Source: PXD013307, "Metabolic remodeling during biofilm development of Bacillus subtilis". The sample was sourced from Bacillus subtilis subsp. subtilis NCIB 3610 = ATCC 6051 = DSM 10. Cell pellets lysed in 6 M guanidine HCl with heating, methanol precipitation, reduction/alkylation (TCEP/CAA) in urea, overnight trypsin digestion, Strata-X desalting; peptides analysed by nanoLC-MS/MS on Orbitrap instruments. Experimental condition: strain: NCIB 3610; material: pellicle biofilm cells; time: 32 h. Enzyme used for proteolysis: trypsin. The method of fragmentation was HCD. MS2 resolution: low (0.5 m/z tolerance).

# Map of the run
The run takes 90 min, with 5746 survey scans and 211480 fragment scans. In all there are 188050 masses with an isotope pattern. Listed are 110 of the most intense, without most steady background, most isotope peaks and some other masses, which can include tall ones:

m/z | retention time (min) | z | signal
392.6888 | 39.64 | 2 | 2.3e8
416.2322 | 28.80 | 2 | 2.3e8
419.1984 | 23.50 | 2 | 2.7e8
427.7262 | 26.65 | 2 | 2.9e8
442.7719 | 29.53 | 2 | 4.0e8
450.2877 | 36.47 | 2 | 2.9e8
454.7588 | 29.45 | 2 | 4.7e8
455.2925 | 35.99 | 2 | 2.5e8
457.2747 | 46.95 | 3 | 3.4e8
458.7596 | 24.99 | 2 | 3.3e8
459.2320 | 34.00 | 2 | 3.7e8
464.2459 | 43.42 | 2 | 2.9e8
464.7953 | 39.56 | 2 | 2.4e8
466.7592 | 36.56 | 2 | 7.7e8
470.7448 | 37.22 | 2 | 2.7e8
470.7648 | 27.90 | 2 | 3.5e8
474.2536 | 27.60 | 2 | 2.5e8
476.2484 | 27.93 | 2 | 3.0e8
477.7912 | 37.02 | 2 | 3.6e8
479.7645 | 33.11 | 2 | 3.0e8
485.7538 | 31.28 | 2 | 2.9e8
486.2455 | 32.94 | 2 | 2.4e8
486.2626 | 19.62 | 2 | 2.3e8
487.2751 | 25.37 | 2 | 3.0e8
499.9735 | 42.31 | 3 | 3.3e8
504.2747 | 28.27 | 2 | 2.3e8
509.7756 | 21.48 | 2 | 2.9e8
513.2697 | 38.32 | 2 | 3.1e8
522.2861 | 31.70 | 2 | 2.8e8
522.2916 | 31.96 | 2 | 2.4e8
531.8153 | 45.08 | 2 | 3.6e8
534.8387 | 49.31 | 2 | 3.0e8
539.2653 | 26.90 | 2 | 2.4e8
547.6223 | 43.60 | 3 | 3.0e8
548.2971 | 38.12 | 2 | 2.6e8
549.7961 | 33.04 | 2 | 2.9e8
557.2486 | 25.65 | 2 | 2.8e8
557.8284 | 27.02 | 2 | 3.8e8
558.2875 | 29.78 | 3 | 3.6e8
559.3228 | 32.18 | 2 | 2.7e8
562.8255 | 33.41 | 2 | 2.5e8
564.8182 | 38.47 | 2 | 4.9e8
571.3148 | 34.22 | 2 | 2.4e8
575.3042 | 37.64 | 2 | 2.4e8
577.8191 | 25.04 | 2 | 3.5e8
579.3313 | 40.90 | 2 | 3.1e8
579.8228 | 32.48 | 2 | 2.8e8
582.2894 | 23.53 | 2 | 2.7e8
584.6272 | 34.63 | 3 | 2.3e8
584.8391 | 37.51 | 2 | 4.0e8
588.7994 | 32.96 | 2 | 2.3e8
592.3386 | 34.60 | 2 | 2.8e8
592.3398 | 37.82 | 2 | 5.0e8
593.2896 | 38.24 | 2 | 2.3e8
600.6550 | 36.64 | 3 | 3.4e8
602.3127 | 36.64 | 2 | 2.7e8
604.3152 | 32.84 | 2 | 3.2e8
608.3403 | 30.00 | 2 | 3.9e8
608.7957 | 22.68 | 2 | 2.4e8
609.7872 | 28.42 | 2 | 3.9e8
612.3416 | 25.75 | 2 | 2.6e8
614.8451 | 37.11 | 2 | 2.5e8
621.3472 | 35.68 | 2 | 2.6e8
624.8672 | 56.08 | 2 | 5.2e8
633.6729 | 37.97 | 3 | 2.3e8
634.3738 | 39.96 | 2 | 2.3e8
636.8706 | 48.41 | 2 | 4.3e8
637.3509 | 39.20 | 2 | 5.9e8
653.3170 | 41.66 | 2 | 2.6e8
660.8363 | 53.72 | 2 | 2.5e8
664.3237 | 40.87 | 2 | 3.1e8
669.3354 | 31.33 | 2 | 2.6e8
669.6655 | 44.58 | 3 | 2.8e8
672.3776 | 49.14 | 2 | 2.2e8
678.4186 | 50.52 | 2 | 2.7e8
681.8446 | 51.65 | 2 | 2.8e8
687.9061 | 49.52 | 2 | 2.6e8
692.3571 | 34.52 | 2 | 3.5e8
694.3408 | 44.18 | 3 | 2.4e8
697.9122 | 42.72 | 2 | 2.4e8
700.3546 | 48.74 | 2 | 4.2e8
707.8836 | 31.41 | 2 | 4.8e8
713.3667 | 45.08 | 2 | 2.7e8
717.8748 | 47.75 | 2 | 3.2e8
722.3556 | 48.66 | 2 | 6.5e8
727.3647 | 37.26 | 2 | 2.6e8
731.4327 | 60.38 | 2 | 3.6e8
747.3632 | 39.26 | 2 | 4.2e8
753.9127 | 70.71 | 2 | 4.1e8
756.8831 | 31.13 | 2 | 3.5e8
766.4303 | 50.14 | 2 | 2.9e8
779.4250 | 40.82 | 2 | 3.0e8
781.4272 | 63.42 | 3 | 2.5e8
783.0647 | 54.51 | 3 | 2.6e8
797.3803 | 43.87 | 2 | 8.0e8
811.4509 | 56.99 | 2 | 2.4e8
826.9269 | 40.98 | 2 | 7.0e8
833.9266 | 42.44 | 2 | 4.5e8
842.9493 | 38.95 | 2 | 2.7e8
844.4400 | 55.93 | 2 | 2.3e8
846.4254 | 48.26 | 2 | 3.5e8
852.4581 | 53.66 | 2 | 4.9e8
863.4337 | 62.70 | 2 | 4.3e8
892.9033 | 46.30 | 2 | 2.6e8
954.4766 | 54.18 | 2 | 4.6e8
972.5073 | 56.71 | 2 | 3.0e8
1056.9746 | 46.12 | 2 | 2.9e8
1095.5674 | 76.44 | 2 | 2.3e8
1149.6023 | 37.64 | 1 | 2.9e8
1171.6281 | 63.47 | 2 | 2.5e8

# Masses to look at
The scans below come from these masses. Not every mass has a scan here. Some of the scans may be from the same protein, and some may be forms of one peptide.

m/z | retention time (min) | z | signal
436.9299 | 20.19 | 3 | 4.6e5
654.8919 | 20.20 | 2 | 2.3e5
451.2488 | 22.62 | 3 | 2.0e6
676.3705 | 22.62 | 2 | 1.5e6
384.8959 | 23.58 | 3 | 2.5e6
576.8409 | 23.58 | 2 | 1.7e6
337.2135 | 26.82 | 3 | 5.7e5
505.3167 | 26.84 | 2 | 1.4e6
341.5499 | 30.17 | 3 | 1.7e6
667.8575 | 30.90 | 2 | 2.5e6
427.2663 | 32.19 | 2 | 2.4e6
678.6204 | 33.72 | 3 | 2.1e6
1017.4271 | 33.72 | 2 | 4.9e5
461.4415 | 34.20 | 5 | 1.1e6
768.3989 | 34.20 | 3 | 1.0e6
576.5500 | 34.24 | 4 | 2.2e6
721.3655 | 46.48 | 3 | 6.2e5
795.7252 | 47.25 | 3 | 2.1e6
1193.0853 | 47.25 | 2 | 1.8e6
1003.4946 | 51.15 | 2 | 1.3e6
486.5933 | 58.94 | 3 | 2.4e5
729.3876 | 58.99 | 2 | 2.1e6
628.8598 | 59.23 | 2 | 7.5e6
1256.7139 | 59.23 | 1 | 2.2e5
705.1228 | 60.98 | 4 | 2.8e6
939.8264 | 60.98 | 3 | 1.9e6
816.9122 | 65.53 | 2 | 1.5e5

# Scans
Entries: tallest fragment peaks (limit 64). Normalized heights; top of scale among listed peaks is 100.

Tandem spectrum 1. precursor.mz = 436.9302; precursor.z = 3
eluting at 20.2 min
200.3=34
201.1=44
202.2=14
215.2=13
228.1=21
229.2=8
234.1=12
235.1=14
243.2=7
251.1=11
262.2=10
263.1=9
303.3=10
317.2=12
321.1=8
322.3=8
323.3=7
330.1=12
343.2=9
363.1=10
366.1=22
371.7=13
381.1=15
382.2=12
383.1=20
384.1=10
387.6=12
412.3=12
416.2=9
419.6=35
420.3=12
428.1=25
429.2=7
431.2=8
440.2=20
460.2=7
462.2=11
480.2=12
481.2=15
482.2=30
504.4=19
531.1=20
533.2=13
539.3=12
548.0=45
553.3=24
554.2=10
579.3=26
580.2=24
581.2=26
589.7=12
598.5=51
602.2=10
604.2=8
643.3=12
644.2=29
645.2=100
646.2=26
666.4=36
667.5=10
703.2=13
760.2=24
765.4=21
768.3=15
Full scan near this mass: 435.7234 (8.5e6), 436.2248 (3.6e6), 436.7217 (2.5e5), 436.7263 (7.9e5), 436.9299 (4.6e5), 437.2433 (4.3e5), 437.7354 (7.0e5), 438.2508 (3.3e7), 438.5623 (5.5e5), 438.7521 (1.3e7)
Putative IDs:
1. ITSNQVILHKR [99%]
Source protein: Plipastatin synthase subunit E (ppsE, O31827)
Peak assignments:
ion	m/z
y10^2	598.5
y9^2	548.0
y5	666.4
y4	553.3
y6	765.4
y6^2	383.1
y3	440.2
b2	215.2
b6	643.3
y4 13C	554.2
y2	303.3
y5 13C	667.5
b4	416.2
b6^2	322.3
p-18^3	431.2

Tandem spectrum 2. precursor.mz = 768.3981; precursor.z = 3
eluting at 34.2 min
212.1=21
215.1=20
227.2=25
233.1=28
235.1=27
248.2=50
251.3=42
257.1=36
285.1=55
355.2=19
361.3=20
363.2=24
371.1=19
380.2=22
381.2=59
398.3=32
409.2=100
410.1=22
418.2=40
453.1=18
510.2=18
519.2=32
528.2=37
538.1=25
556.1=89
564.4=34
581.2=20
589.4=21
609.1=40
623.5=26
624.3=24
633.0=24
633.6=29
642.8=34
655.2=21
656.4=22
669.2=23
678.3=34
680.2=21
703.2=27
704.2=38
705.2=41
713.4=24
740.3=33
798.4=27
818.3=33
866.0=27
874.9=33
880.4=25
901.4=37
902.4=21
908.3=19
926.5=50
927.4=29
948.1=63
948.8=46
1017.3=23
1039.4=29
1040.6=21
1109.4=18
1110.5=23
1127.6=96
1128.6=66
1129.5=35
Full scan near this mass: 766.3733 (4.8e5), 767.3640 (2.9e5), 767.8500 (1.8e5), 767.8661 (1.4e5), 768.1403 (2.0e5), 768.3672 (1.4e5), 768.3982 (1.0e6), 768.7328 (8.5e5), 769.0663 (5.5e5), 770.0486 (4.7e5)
Putative IDs:
1. ASIHFIEAGIHPETSGHTGLTK [99%]
Source protein: Plipastatin synthase subunit E (ppsE, O31827)
Peak assignments:
ion	m/z
b4	409.2
y11	1127.6
b5	556.1
y11 13C	1128.6
y18^2	948.1
b9	926.5
y2	248.2
y4	418.2
y9	901.4
y19^3	678.3
y11^2	564.4
y16^2	818.3
y17^2	874.9
y5	519.2
b9 13C	927.4
b10	1039.4
b7	798.4
y7	713.4
y12^2	633.0
b6	669.2
y6	656.4
b4 13C	410.1
y9 13C	902.4
y3	361.3
b9-18	908.3

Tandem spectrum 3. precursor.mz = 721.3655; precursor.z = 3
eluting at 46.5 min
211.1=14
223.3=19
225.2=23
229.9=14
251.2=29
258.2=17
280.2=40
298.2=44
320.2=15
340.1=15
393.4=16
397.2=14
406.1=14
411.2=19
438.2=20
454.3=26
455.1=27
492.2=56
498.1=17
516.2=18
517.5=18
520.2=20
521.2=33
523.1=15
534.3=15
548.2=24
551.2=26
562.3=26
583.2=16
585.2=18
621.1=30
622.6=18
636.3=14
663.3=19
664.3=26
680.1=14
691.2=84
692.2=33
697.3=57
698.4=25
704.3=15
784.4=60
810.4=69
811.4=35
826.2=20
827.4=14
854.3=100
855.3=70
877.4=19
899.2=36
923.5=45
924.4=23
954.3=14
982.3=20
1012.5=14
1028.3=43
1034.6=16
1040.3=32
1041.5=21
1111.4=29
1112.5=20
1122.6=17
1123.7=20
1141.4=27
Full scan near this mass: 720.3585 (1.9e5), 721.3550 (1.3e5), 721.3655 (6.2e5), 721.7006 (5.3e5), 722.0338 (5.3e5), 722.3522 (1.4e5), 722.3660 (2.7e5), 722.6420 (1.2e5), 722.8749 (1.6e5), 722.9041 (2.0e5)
Putative IDs:
1. RNYQEYWAQLLNEGHIK [99%]
Source protein: Plipastatin synthase subunit E (ppsE, O31827)
Peak assignments:
ion	m/z
b6	854.3
b5	691.2
b6 13C	855.3
y7	810.4
y6	697.3
y8	923.5
y7 13C	811.4
b7^2	521.2
b5 13C	692.2
b7	1040.3
b8	1111.4
y4	454.3
y6 13C	698.4
y8 13C	924.4
b7 13C	1041.5
b8 13C	1112.5
y10	1122.6
y5	583.2
y3	397.2
a3	406.1

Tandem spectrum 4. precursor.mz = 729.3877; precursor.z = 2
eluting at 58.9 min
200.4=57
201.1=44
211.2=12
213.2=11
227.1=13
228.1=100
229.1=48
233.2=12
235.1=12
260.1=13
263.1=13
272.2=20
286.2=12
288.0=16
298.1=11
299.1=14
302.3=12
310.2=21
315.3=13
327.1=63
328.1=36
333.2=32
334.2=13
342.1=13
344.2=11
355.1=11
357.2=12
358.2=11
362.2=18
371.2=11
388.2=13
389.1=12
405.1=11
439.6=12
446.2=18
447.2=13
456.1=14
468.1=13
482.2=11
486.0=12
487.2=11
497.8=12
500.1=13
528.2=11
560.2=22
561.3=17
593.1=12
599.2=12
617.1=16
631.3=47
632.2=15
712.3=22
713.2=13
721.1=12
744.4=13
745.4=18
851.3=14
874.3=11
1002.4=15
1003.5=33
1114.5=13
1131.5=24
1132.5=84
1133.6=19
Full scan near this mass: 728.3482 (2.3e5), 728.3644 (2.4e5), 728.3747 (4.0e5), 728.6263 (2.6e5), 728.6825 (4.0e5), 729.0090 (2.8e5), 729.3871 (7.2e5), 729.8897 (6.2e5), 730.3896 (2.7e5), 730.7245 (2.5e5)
Putative IDs:
1. NLVEEELANIWK [99%]
Source protein: Plipastatin synthase subunit E (ppsE, O31827)
Peak assignments:
ion	m/z
b2	228.1
b3	327.1
y5	631.3
y2	333.2
y9	1131.5
y4	560.2
b3-17	310.2
y3	446.2
y8	1002.4
y5 13C	632.2
b4	456.1
a3	299.1
y9-17	1114.5
y6	744.4

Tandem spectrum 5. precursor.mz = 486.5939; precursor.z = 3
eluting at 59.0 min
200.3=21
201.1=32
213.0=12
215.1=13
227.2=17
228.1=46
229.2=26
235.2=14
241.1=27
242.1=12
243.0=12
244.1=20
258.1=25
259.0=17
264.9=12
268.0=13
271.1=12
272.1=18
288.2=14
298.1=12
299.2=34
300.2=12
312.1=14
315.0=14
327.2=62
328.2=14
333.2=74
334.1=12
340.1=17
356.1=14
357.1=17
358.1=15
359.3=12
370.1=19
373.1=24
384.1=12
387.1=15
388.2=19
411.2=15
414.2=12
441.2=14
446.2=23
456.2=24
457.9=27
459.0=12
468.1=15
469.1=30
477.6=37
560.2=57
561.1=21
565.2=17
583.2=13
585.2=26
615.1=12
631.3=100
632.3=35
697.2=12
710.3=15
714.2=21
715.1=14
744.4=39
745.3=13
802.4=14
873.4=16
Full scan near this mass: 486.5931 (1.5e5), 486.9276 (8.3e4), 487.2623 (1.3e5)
Same neutral mass as scan 4, in a different charge state and at about the same time. The peaks in common include scan 4's b2, b3, b4, y2, y3, y4, y5 and y6.
Putative IDs:
1. NLVEEELANIWK [99%]
Source protein: Plipastatin synthase subunit E (ppsE, O31827)
Peak assignments:
ion	m/z
y5	631.3
y2	333.2
b3	327.2
y4	560.2
b2	228.1
y6	744.4
y5 13C	632.3
a3	299.2
b5	585.2
b4	456.2
y6^2	373.1
y3	446.2
y4 13C	561.1
y7	873.4
y6 13C	745.3
b7^2	414.2

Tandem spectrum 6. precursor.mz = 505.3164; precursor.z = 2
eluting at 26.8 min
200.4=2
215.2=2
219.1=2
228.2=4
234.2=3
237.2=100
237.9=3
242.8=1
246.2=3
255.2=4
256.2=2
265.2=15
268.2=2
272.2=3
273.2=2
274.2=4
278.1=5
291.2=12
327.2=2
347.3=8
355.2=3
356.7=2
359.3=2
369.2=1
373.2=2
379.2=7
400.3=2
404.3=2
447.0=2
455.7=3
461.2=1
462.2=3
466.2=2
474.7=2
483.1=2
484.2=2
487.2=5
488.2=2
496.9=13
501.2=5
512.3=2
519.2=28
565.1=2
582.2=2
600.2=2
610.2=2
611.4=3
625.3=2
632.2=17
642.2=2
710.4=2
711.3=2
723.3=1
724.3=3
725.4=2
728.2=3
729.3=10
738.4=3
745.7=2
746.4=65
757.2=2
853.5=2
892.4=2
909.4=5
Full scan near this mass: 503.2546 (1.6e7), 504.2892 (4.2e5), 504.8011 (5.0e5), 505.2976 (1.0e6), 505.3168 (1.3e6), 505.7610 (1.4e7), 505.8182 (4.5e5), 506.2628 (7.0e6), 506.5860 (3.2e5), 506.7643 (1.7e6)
Putative IDs:
1. RQNIILPR [90%]
Source protein: Plipastatin synthase subunit E (ppsE, O31827)
Peak assignments:
ion	m/z
y2-17	255.2
y5	611.4
b6	738.4
y2	272.2
y7	853.5

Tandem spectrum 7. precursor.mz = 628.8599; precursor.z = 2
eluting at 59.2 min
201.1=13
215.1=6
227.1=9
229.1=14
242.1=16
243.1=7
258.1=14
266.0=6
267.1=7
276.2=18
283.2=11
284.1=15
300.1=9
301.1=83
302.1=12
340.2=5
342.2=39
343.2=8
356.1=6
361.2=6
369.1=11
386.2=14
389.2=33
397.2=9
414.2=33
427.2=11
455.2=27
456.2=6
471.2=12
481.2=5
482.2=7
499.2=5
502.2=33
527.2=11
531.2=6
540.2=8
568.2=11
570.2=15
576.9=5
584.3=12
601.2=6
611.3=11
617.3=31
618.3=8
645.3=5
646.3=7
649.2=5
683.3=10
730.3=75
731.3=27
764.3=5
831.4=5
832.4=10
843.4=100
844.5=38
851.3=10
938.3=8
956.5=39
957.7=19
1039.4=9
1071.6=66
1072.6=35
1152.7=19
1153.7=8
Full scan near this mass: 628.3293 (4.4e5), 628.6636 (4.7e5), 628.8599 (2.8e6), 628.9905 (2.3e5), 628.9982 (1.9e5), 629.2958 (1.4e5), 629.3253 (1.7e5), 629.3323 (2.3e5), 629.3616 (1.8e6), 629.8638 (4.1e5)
Putative IDs:
1. NADIILDILEK [99%]
Source protein: Plipastatin synthase subunit E (ppsE, O31827)
Peak assignments:
ion	m/z
y7	843.4
b3	301.1
y6	730.3
y9	1071.6
y8	956.5
y7 13C	844.5
y9 13C	1072.6
y3	389.2
b4	414.2
y4	502.2
y5	617.3
y6 13C	731.3
y8 13C	957.7
y2	276.2
b3-17	284.1
y2-18	258.1
a4	386.2
b3-18	283.2
b5	527.2
b8-17	851.3
y5-18^2	300.1
b4-17	397.2
y5 13C	618.3
a5	499.2

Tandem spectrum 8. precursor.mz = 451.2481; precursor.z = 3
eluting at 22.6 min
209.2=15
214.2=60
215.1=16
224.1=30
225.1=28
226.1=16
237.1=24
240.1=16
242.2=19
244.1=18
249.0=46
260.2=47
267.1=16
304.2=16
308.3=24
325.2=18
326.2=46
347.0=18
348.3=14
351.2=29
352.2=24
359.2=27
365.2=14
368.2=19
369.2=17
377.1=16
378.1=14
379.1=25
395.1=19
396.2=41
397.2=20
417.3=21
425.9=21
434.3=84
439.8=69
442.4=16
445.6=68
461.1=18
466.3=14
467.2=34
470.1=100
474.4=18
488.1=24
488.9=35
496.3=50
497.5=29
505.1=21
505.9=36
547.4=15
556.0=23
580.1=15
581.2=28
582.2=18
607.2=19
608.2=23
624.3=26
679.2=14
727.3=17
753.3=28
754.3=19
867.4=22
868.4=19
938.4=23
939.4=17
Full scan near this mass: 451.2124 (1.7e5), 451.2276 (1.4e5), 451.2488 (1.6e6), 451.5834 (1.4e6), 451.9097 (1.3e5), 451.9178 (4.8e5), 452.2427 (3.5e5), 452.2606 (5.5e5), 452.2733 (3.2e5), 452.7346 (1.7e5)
Putative IDs:
1. QLTAANEQHVIK [99%]
Source protein: Plipastatin synthase subunit E (ppsE, O31827)
Peak assignments:
ion	m/z
y8^2	470.1
y7^2	434.3
p-18^3	445.6
a2	214.2
y4	496.3
y2	260.2
b3-17	326.2
b4-18	396.2
b5-18	467.2
b2-18	224.1
b6-18	581.2
y6	753.3
y3	359.2
y5	624.3
y8	938.4
y10^2	556.0
y7	867.4
y9^2	505.1
b2	242.2
y8 13C	939.4
y6^2	377.1

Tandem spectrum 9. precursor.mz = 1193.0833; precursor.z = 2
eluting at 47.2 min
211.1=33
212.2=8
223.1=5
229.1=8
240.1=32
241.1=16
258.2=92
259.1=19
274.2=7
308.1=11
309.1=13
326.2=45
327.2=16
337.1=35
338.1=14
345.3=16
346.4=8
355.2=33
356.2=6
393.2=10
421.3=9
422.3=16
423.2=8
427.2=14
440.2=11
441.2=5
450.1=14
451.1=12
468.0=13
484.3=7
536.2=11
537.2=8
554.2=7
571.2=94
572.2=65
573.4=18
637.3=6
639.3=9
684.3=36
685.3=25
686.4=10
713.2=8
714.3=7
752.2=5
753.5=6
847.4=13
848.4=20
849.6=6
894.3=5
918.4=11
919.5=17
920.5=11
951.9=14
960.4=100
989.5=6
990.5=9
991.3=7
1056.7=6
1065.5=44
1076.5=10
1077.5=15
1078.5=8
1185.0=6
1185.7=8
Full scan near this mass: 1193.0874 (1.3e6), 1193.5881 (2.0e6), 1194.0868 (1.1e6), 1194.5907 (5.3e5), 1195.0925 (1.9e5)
Putative IDs:
1. EQPLPIDTGNDESAAYLPEAVR [99%]
Source protein: Plipastatin synthase subunit E (ppsE, O31827)
Peak assignments:
ion	m/z
y5	571.2
b2	258.2
b10	1065.5
y6	684.3
b3-18	337.1
b3	355.2
b2-18	240.1
y3	345.3
b4-18	450.1
y7	847.4
a4	440.2
y8	918.4
y10	1076.5
y2	274.2
b3 13C	356.2
y9	989.5

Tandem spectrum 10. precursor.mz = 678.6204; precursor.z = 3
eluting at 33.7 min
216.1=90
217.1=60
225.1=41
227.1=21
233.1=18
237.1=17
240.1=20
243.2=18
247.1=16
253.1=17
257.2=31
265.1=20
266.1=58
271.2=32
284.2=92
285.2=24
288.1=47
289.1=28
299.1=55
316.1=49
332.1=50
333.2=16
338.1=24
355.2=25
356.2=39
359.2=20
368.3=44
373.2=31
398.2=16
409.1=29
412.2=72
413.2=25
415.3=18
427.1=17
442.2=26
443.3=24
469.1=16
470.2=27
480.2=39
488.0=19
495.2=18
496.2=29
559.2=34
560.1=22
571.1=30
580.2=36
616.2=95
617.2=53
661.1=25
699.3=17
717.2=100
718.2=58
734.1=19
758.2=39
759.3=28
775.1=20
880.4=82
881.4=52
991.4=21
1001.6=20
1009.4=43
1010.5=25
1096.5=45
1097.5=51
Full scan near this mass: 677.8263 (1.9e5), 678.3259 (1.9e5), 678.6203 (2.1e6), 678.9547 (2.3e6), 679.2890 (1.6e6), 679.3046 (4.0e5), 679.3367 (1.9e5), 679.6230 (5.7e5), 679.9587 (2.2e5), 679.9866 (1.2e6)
Putative IDs:
1. WEGAC[Carbamidomethyl]GNYSEYTGFGAHK [99%]
Source protein: Plipastatin synthase subunit E (ppsE, O31827)
Peak assignments:
ion	m/z
y7	717.2
y6	616.2
y2	284.2
y8	880.4
y4	412.2
y7 13C	718.2
y2-18	266.1
y8 13C	881.4
b2	316.1
a2	288.1
y10	1096.5
y9	1009.4
y5	559.2
b3	373.2
y9-18^2	496.2
y9 13C	1010.5
y4 13C	413.2
b6	661.1
y3	355.2
y3-17	338.1
b7	775.1
y7^2	359.2
y7-18	699.3

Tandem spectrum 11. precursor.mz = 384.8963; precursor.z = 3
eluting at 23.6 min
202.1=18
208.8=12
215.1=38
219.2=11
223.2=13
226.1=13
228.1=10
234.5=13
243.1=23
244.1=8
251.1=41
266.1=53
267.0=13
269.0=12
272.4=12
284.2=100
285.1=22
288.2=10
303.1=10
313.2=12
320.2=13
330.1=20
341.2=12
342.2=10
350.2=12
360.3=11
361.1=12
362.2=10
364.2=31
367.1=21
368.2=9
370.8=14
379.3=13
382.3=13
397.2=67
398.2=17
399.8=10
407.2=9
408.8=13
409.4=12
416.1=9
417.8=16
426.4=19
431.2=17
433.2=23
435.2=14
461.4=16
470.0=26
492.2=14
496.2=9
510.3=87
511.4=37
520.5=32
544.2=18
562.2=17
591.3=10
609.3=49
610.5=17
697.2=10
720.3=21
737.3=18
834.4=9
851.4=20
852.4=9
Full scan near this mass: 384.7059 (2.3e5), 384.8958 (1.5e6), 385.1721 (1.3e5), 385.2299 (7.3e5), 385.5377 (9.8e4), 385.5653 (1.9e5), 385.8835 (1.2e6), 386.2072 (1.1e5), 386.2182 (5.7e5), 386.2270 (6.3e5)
Compared with scan 1, this peptide measures about 156.10 Da lighter. The peaks in common include scan 1's b2 and b4. Shifted by that mass, divided by the ion's charge: that scan's y3 to 284.2 (y2 here), y4 to 397.2 (y3 here), y5 to 510.3 (y4 here), y6 to 609.3 (y5 here), y9^2 to 470.0 (y8^2 here).
Putative IDs:
1. ITSNQVILHK [99%]
Source protein: Plipastatin synthase subunit E (ppsE, O31827)
Peak assignments:
ion	m/z
y2	284.2
y4	510.3
y3	397.2
y2-18	266.1
y5	609.3
b2	215.1
y4 13C	511.4
y9^2	520.5
y8^2	470.0
y7 or b8-18	851.4
y7^2 or b8-18^2	426.4
b5	544.2
y6	737.3
y5 13C	610.5
b8^2	435.2
b4	416.1

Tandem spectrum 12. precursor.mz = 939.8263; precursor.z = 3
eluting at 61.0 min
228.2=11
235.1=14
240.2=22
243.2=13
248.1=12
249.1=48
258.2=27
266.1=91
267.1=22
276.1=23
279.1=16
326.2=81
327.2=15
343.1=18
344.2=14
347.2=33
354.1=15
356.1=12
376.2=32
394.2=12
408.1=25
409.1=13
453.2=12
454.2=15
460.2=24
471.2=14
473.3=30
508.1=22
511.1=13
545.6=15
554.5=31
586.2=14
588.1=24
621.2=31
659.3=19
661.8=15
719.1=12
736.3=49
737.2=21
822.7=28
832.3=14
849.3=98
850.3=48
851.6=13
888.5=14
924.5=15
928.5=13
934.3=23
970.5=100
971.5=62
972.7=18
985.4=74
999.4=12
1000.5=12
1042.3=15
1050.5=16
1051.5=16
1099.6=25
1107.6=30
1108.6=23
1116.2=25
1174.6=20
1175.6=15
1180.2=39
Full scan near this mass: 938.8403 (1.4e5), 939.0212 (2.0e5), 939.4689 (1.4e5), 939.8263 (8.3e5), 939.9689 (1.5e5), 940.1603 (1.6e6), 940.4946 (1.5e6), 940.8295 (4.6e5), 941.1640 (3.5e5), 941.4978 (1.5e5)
Putative IDs:
1. HQQNIDIPIDFLFEHPTIAQLAEK [99%]
Source protein: Plipastatin synthase subunit E (ppsE, O31827)
Peak assignments:
ion	m/z
y9	970.5
b7	849.3
b2	266.1
y17^2	985.4
y9 13C	971.5
b6	736.3
b7 13C	850.3
y3	347.2
b5	621.2
y10^2	554.5
y10	1107.6
y14^2	822.7
y4	460.2
y5 or b10^2	588.1
y2	276.1
y10 13C	1108.6
b4	508.1
b6 13C	737.2
b10	1174.6
y6	659.3
b10 13C	1175.6
b15^2	924.5
b3	394.2
b2-18	248.1

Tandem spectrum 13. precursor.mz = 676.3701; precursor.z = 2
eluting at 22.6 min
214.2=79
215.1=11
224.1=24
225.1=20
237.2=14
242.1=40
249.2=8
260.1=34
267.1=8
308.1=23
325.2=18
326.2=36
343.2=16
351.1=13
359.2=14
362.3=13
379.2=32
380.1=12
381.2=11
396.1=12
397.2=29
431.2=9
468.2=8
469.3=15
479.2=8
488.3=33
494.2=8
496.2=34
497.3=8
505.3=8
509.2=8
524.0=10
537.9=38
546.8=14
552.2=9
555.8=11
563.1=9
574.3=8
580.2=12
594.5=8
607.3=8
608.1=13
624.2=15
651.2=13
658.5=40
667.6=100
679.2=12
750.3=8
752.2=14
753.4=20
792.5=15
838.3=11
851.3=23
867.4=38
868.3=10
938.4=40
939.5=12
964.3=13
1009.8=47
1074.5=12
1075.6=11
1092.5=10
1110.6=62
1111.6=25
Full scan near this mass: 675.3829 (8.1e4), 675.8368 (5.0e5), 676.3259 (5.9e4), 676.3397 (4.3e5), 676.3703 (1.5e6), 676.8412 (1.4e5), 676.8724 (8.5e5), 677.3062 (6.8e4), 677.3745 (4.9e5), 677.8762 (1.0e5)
The same neutral mass as scan 8, at another charge and at about the same time. The peaks in common include scan 8's y3, y4, y5, y6, y7, y8, y9^2 and y10^2.
Putative IDs:
1. QLTAANEQHVIK [99%]
Source protein: Plipastatin synthase subunit E (ppsE, O31827)
Peak assignments:
ion	m/z
p-18^2	667.6
a2	214.2
y10	1110.6
y8	938.4
b2	242.1
y7	867.4
b3-17	326.2
y2	260.1
y4	496.2
b4-17	397.2
y10 13C	1111.6
b2-18	224.1
y6	753.4
b3-18	325.2
b3	343.2
y5	624.2
y3	359.2
y8 13C	939.5
b10-18	1074.5
b4-18	396.1
b8-18	838.3
y10^2	555.8
y7 13C	868.3
b10	1092.5
y9^2	505.3
y4 13C	497.3
y5-17	607.3
b5-17	468.2

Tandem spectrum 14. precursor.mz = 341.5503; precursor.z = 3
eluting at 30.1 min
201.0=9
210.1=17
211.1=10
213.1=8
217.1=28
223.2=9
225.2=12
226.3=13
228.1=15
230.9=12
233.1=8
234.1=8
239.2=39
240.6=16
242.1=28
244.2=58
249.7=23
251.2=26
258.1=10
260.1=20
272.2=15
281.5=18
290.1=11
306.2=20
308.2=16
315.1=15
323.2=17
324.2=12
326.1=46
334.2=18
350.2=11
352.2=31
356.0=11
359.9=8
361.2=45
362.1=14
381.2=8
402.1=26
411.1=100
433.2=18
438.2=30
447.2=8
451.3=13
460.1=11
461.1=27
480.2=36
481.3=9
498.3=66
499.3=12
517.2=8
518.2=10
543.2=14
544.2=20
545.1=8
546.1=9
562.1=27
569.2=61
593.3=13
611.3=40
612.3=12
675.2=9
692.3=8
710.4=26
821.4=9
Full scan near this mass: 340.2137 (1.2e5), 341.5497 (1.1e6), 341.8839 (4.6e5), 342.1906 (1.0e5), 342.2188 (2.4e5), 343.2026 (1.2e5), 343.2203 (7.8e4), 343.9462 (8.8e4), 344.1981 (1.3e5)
Putative IDs:
1. ALQVIHTLK [80%]
Source protein: Plipastatin synthase subunit E (ppsE, O31827), if the peptide is right
Peak assignments:
ion	m/z
y4	498.3
y3	361.2
y5	611.3
y2-18	242.1
y6	710.4
y4^2	249.7
y2	260.1
y5^2	306.2
y3 13C	362.1
y5 13C	612.3
y4 13C	499.3
y6^2	356.0

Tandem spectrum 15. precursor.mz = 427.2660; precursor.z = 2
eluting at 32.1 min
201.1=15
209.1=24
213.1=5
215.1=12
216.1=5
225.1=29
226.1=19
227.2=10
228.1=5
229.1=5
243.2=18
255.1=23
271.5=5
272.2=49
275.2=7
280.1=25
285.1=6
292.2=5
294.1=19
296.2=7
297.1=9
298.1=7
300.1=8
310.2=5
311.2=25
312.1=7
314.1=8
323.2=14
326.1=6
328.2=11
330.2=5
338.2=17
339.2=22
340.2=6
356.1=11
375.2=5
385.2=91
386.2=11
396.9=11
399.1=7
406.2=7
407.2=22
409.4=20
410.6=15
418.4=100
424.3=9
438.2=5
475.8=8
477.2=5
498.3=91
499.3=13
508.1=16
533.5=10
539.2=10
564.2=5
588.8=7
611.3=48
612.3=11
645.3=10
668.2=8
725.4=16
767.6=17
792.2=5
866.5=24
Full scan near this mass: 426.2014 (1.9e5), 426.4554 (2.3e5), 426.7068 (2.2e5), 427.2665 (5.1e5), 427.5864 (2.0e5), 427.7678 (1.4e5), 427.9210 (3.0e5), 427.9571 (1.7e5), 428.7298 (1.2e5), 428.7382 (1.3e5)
Putative IDs:
1. QNIILPR [99%]
Source protein: Plipastatin synthase subunit E (ppsE, O31827)
Peak assignments:
ion	m/z
p-18^2	418.4
y3	385.2
y4	498.3
y2	272.2
y5	611.3
b2-18	225.1
y2-17	255.1
b3-17	339.2
b2	243.2
b3-18	338.2
y6	725.4
y4 13C	499.3
a2	215.1
b3	356.1
a3	328.2
y3 13C	386.2
y5 13C	612.3
b5-18	564.2

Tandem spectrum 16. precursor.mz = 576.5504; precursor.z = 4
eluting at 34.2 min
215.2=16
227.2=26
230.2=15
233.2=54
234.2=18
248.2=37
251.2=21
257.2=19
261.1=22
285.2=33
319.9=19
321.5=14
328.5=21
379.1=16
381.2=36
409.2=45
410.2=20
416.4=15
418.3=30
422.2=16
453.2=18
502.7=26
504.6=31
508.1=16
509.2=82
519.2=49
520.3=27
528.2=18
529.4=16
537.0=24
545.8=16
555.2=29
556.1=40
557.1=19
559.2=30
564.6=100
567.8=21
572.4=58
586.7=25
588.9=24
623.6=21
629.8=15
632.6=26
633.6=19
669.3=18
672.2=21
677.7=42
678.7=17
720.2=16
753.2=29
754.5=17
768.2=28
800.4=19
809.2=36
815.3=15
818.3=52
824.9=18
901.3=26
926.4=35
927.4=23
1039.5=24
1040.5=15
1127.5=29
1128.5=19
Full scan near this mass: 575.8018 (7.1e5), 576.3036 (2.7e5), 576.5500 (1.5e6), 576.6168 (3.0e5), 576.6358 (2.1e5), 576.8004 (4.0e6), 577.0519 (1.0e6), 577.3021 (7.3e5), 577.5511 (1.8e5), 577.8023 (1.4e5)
Same neutral mass as scan 2, at another charge and at about the same time. Shared peaks include that scan's b10, y2, y4, y5, y9, y11, y11^2 and y16^2.
Putative IDs:
1. ASIHFIEAGIHPETSGHTGLTK [99%]
Source protein: Plipastatin synthase subunit E (ppsE, O31827)
Peak assignments:
ion	m/z
y11^2	564.6
p-18^4	572.4
y16^2	818.3
y5	519.2
b4	409.2
b5	556.1
y2	248.2
b9	926.4
y4	418.3
y11	1127.5
y15^2	753.2
y18^3 or y12^2	632.6
y15^3	502.7
y9	901.3
b11^2	588.9
b10	1039.5
b9 13C	927.4
y8	800.4
b5 13C	557.1
y11 13C	1128.5
b6	669.3
y16^3	545.8
y2-18	230.2
b10 13C	1040.5

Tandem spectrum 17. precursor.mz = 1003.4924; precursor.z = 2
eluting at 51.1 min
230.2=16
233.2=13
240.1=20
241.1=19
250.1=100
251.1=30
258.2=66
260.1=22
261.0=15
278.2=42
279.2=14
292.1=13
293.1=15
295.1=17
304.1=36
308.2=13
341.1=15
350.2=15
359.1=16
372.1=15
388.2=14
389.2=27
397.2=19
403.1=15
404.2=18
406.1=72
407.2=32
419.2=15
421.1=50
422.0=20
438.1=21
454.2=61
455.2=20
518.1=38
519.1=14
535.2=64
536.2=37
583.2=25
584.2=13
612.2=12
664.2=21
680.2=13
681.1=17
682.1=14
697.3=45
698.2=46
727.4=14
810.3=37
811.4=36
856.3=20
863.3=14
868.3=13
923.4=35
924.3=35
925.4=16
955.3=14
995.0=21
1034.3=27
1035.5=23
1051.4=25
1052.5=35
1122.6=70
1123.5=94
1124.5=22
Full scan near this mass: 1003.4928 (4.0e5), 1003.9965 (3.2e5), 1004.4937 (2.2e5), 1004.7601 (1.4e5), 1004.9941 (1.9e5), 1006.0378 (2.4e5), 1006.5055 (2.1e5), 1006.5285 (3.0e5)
Compared with scan 3, the neutral mass is about 156.10 Da lighter. Recurring here: scan 3's y3, y4, y5, y6, y7, y8 and y10. Shifted by that mass: that scan's b5 to 535.2 (b4 here), b6 to 698.2 (b5 here), b8 to 955.3 (b7 here).
Putative IDs:
1. NYQEYWAQLLNEGHIK [99%]
Source protein: Plipastatin synthase subunit E (ppsE, O31827)
Peak assignments:
ion	m/z
a2	250.1
b3	406.1
y10	1122.6
b4	535.2
y4	454.2
b5	698.2
y6	697.3
b4-17	518.1
y7	810.3
y8	923.4
b3-17	389.2
y5	583.2
y9	1051.4
y2	260.1
y4 13C	455.2
a6	856.3
y3	397.2
b3-18	388.2
b4-17 13C	519.1
b7	955.3
y5 13C	584.2
b5-18	680.2

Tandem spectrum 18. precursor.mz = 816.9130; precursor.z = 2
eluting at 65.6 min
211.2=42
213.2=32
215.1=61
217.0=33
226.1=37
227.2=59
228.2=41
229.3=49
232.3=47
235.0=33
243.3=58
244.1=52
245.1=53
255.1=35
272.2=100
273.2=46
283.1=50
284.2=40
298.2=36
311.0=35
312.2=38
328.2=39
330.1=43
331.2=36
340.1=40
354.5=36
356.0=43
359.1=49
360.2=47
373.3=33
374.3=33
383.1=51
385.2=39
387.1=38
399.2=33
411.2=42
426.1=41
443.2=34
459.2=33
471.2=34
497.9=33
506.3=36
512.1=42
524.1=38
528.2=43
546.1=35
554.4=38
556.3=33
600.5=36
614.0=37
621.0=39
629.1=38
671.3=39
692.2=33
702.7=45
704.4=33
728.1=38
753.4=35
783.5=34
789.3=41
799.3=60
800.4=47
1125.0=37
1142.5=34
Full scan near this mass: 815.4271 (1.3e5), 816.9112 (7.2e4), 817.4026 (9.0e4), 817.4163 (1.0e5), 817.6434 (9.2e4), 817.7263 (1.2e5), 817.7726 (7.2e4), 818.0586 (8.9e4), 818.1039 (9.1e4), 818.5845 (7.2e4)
Putative IDs: unknown

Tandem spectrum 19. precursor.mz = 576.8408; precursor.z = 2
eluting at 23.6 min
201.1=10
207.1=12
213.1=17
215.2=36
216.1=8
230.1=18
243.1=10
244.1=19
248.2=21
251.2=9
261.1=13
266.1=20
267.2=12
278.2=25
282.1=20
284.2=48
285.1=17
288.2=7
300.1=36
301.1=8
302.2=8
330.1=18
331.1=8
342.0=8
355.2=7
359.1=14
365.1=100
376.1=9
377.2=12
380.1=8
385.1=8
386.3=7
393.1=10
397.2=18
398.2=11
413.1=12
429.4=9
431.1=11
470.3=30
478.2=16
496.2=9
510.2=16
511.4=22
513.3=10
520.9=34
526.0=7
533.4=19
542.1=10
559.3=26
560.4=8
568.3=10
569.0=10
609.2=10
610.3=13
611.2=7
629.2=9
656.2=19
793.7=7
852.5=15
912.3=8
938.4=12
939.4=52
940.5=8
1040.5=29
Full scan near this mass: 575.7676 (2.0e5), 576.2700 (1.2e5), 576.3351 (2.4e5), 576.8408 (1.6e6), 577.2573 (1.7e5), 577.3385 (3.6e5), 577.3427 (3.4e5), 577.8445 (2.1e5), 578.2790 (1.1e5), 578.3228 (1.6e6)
The same neutral mass as scan 11, at another charge and at about the same time. The peaks in common include that scan's b2, y2, y3, y4 and y5.
Putative IDs:
1. ITSNQVILHK [99%]
Source protein: Plipastatin synthase subunit E (ppsE, O31827)
Peak assignments:
ion	m/z
y2	284.2
b2	215.2
y2-18	266.1
y3	397.2
y4	510.2
b8-17	852.5
y8	938.4
y5	609.2
y3-17	380.1
b5-18	526.0

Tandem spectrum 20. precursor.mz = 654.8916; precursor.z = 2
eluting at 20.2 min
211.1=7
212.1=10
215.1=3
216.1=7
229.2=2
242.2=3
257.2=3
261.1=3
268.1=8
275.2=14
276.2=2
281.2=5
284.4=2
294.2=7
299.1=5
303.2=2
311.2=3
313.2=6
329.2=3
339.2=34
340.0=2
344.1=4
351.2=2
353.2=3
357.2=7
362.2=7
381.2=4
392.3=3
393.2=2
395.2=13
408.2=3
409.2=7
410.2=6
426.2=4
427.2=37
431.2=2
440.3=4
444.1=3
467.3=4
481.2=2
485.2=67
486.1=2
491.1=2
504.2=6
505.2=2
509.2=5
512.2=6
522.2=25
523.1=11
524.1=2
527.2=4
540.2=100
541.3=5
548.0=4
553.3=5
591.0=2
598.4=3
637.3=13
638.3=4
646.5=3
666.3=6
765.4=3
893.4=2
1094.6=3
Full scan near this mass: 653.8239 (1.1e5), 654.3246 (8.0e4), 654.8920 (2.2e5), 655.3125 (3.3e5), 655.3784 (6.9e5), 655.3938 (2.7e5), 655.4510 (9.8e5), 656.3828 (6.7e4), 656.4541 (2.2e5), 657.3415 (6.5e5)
Same neutral mass as scan 1, at another charge and at about the same time. Recurring here: that scan's b2, y2, y3, y4, y5 and y6.
Putative IDs:
1. ITSNQVILHKR [90%]
Source protein: Plipastatin synthase subunit E (ppsE, O31827)
Peak assignments:
ion	m/z
y5	666.3
y4	553.3
b5-17	527.2
y3	440.3
y6	765.4
y9	1094.6
b2	215.1
y2	303.2

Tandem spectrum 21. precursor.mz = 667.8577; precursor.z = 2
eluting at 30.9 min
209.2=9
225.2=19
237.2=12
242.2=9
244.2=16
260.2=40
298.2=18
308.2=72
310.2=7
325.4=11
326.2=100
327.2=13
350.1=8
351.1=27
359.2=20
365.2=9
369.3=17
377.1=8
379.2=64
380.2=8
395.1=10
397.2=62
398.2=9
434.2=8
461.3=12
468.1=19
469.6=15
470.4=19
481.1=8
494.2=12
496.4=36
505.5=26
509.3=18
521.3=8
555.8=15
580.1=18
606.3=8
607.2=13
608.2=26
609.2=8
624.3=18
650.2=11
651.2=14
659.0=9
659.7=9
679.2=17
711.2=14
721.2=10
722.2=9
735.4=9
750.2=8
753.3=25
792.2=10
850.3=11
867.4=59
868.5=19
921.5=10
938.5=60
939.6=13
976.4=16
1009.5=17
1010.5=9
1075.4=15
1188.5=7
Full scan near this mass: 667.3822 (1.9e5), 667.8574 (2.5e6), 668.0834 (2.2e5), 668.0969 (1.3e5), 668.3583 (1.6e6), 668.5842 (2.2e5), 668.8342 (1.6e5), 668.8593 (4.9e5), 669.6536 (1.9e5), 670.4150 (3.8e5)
Against scan 8, the neutral mass is about 17.02 Da lighter. Recurring here: scan 8's y5, y6, y6^2, y7, y7^2, y8, y9^2 and y10^2. Shifted by that mass: that scan's b2 to 225.2.
Putative IDs:
1. [Gln->pyro-Glu]-QLTAANEQHVIK [99%]
Source protein: Plipastatin synthase subunit E (ppsE, O31827)
Peak assignments:
ion	m/z
b3	326.2
b3-18	308.2
b4-18	379.2
b4	397.2
y8	938.5
y7	867.4
y2	260.2
y4	496.4
y9^2	505.5
y6	753.3
y3	359.2
b2	225.2
y7 13C	868.5
b5	468.1
y5	624.3
a3	298.2
a4	369.3
y9	1009.5
b9	976.4
y10^2	555.8
b10	1075.4
b7	711.2
y8 13C	939.6
y8-17	921.5
p-18^2	659.0
b4 13C	398.2
y6-18	735.4
y9 13C	1010.5
y2-18	242.2
y7^2	434.2
y5-18	606.3
y6^2	377.1
b11	1188.5

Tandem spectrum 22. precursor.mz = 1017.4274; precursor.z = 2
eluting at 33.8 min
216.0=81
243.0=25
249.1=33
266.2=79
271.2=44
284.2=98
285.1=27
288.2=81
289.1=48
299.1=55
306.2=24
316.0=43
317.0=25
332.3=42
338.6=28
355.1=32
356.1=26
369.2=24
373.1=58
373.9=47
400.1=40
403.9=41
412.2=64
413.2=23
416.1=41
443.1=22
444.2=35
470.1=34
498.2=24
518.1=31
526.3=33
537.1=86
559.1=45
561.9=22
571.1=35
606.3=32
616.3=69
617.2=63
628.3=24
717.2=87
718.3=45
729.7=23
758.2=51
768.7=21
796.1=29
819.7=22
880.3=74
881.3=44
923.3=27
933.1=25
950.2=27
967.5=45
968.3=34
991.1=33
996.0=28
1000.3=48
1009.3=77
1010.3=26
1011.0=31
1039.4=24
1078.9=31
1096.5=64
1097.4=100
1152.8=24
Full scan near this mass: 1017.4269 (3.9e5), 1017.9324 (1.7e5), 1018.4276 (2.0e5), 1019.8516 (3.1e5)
The same neutral mass as scan 10, at another charge and at about the same time. Shared peaks include scan 10's y3, y4, y5, y6, y7, y8, y9 and y10.
Putative IDs:
1. WEGAC[Carbamidomethyl]GNYSEYTGFGAHK [99%]
Source protein: Plipastatin synthase subunit E (ppsE, O31827)
Peak assignments:
ion	m/z
y2	284.2
y7	717.2
a2	288.2
y2-18	266.2
y9	1009.3
y8	880.3
y6	616.3
y10	1096.5
y4	412.2
b3	373.1
y7 13C	718.3
y5	559.1
y8 13C	881.3
b2	316.0
b4	444.2
y3	355.1
y14^2	796.1
y9 13C	1010.3
y4 13C	413.2

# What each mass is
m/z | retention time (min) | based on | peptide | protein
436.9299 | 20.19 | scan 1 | ITSNQVILHKR | ppsE
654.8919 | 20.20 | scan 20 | ITSNQVILHKR | ppsE
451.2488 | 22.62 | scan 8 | QLTAANEQHVIK | ppsE
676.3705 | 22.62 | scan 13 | QLTAANEQHVIK | ppsE
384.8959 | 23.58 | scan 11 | ITSNQVILHK | ppsE
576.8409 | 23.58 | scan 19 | ITSNQVILHK | ppsE
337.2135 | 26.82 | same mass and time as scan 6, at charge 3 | RQNIILPR | ppsE
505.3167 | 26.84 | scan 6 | RQNIILPR | ppsE
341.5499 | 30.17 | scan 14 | ALQVIHTLK (uncertain) | ppsE, if the peptide is right
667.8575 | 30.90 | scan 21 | [Gln->pyro-Glu]-QLTAANEQHVIK | ppsE
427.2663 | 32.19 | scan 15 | QNIILPR | ppsE
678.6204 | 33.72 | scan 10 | WEGAC[Carbamidomethyl]GNYSEYTGFGAHK | ppsE
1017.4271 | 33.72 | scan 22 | WEGAC[Carbamidomethyl]GNYSEYTGFGAHK | ppsE
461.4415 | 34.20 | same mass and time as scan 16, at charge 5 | ASIHFIEAGIHPETSGHTGLTK | ppsE
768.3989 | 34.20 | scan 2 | ASIHFIEAGIHPETSGHTGLTK | ppsE
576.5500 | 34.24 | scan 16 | ASIHFIEAGIHPETSGHTGLTK | ppsE
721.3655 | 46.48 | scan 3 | RNYQEYWAQLLNEGHIK | ppsE
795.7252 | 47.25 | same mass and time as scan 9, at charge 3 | EQPLPIDTGNDESAAYLPEAVR | ppsE
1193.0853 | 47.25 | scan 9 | EQPLPIDTGNDESAAYLPEAVR | ppsE
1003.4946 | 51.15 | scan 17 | NYQEYWAQLLNEGHIK | ppsE
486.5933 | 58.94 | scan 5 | NLVEEELANIWK | ppsE
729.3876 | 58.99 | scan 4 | NLVEEELANIWK | ppsE
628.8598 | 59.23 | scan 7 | NADIILDILEK | ppsE
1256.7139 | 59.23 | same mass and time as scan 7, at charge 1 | NADIILDILEK | ppsE
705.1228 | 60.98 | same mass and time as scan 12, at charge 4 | HQQNIDIPIDFLFEHPTIAQLAEK | ppsE
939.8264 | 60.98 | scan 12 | HQQNIDIPIDFLFEHPTIAQLAEK | ppsE
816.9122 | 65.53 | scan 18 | unlabelled | -

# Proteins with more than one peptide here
- Scans 1, 2, 3, 4, 5, 6, 7, 8, 9, 10, 11, 12, 13, 15, 16, 17, 19, 20, 21 and 22: 13 peptides of Plipastatin synthase subunit E (ppsE, O31827). These scans cover residues 970-989, 1022-1045, 1050-1061, 1162-1183, 1191-1247 and 1258-1279 of its 1279 residues. Scan 14 may belong here too.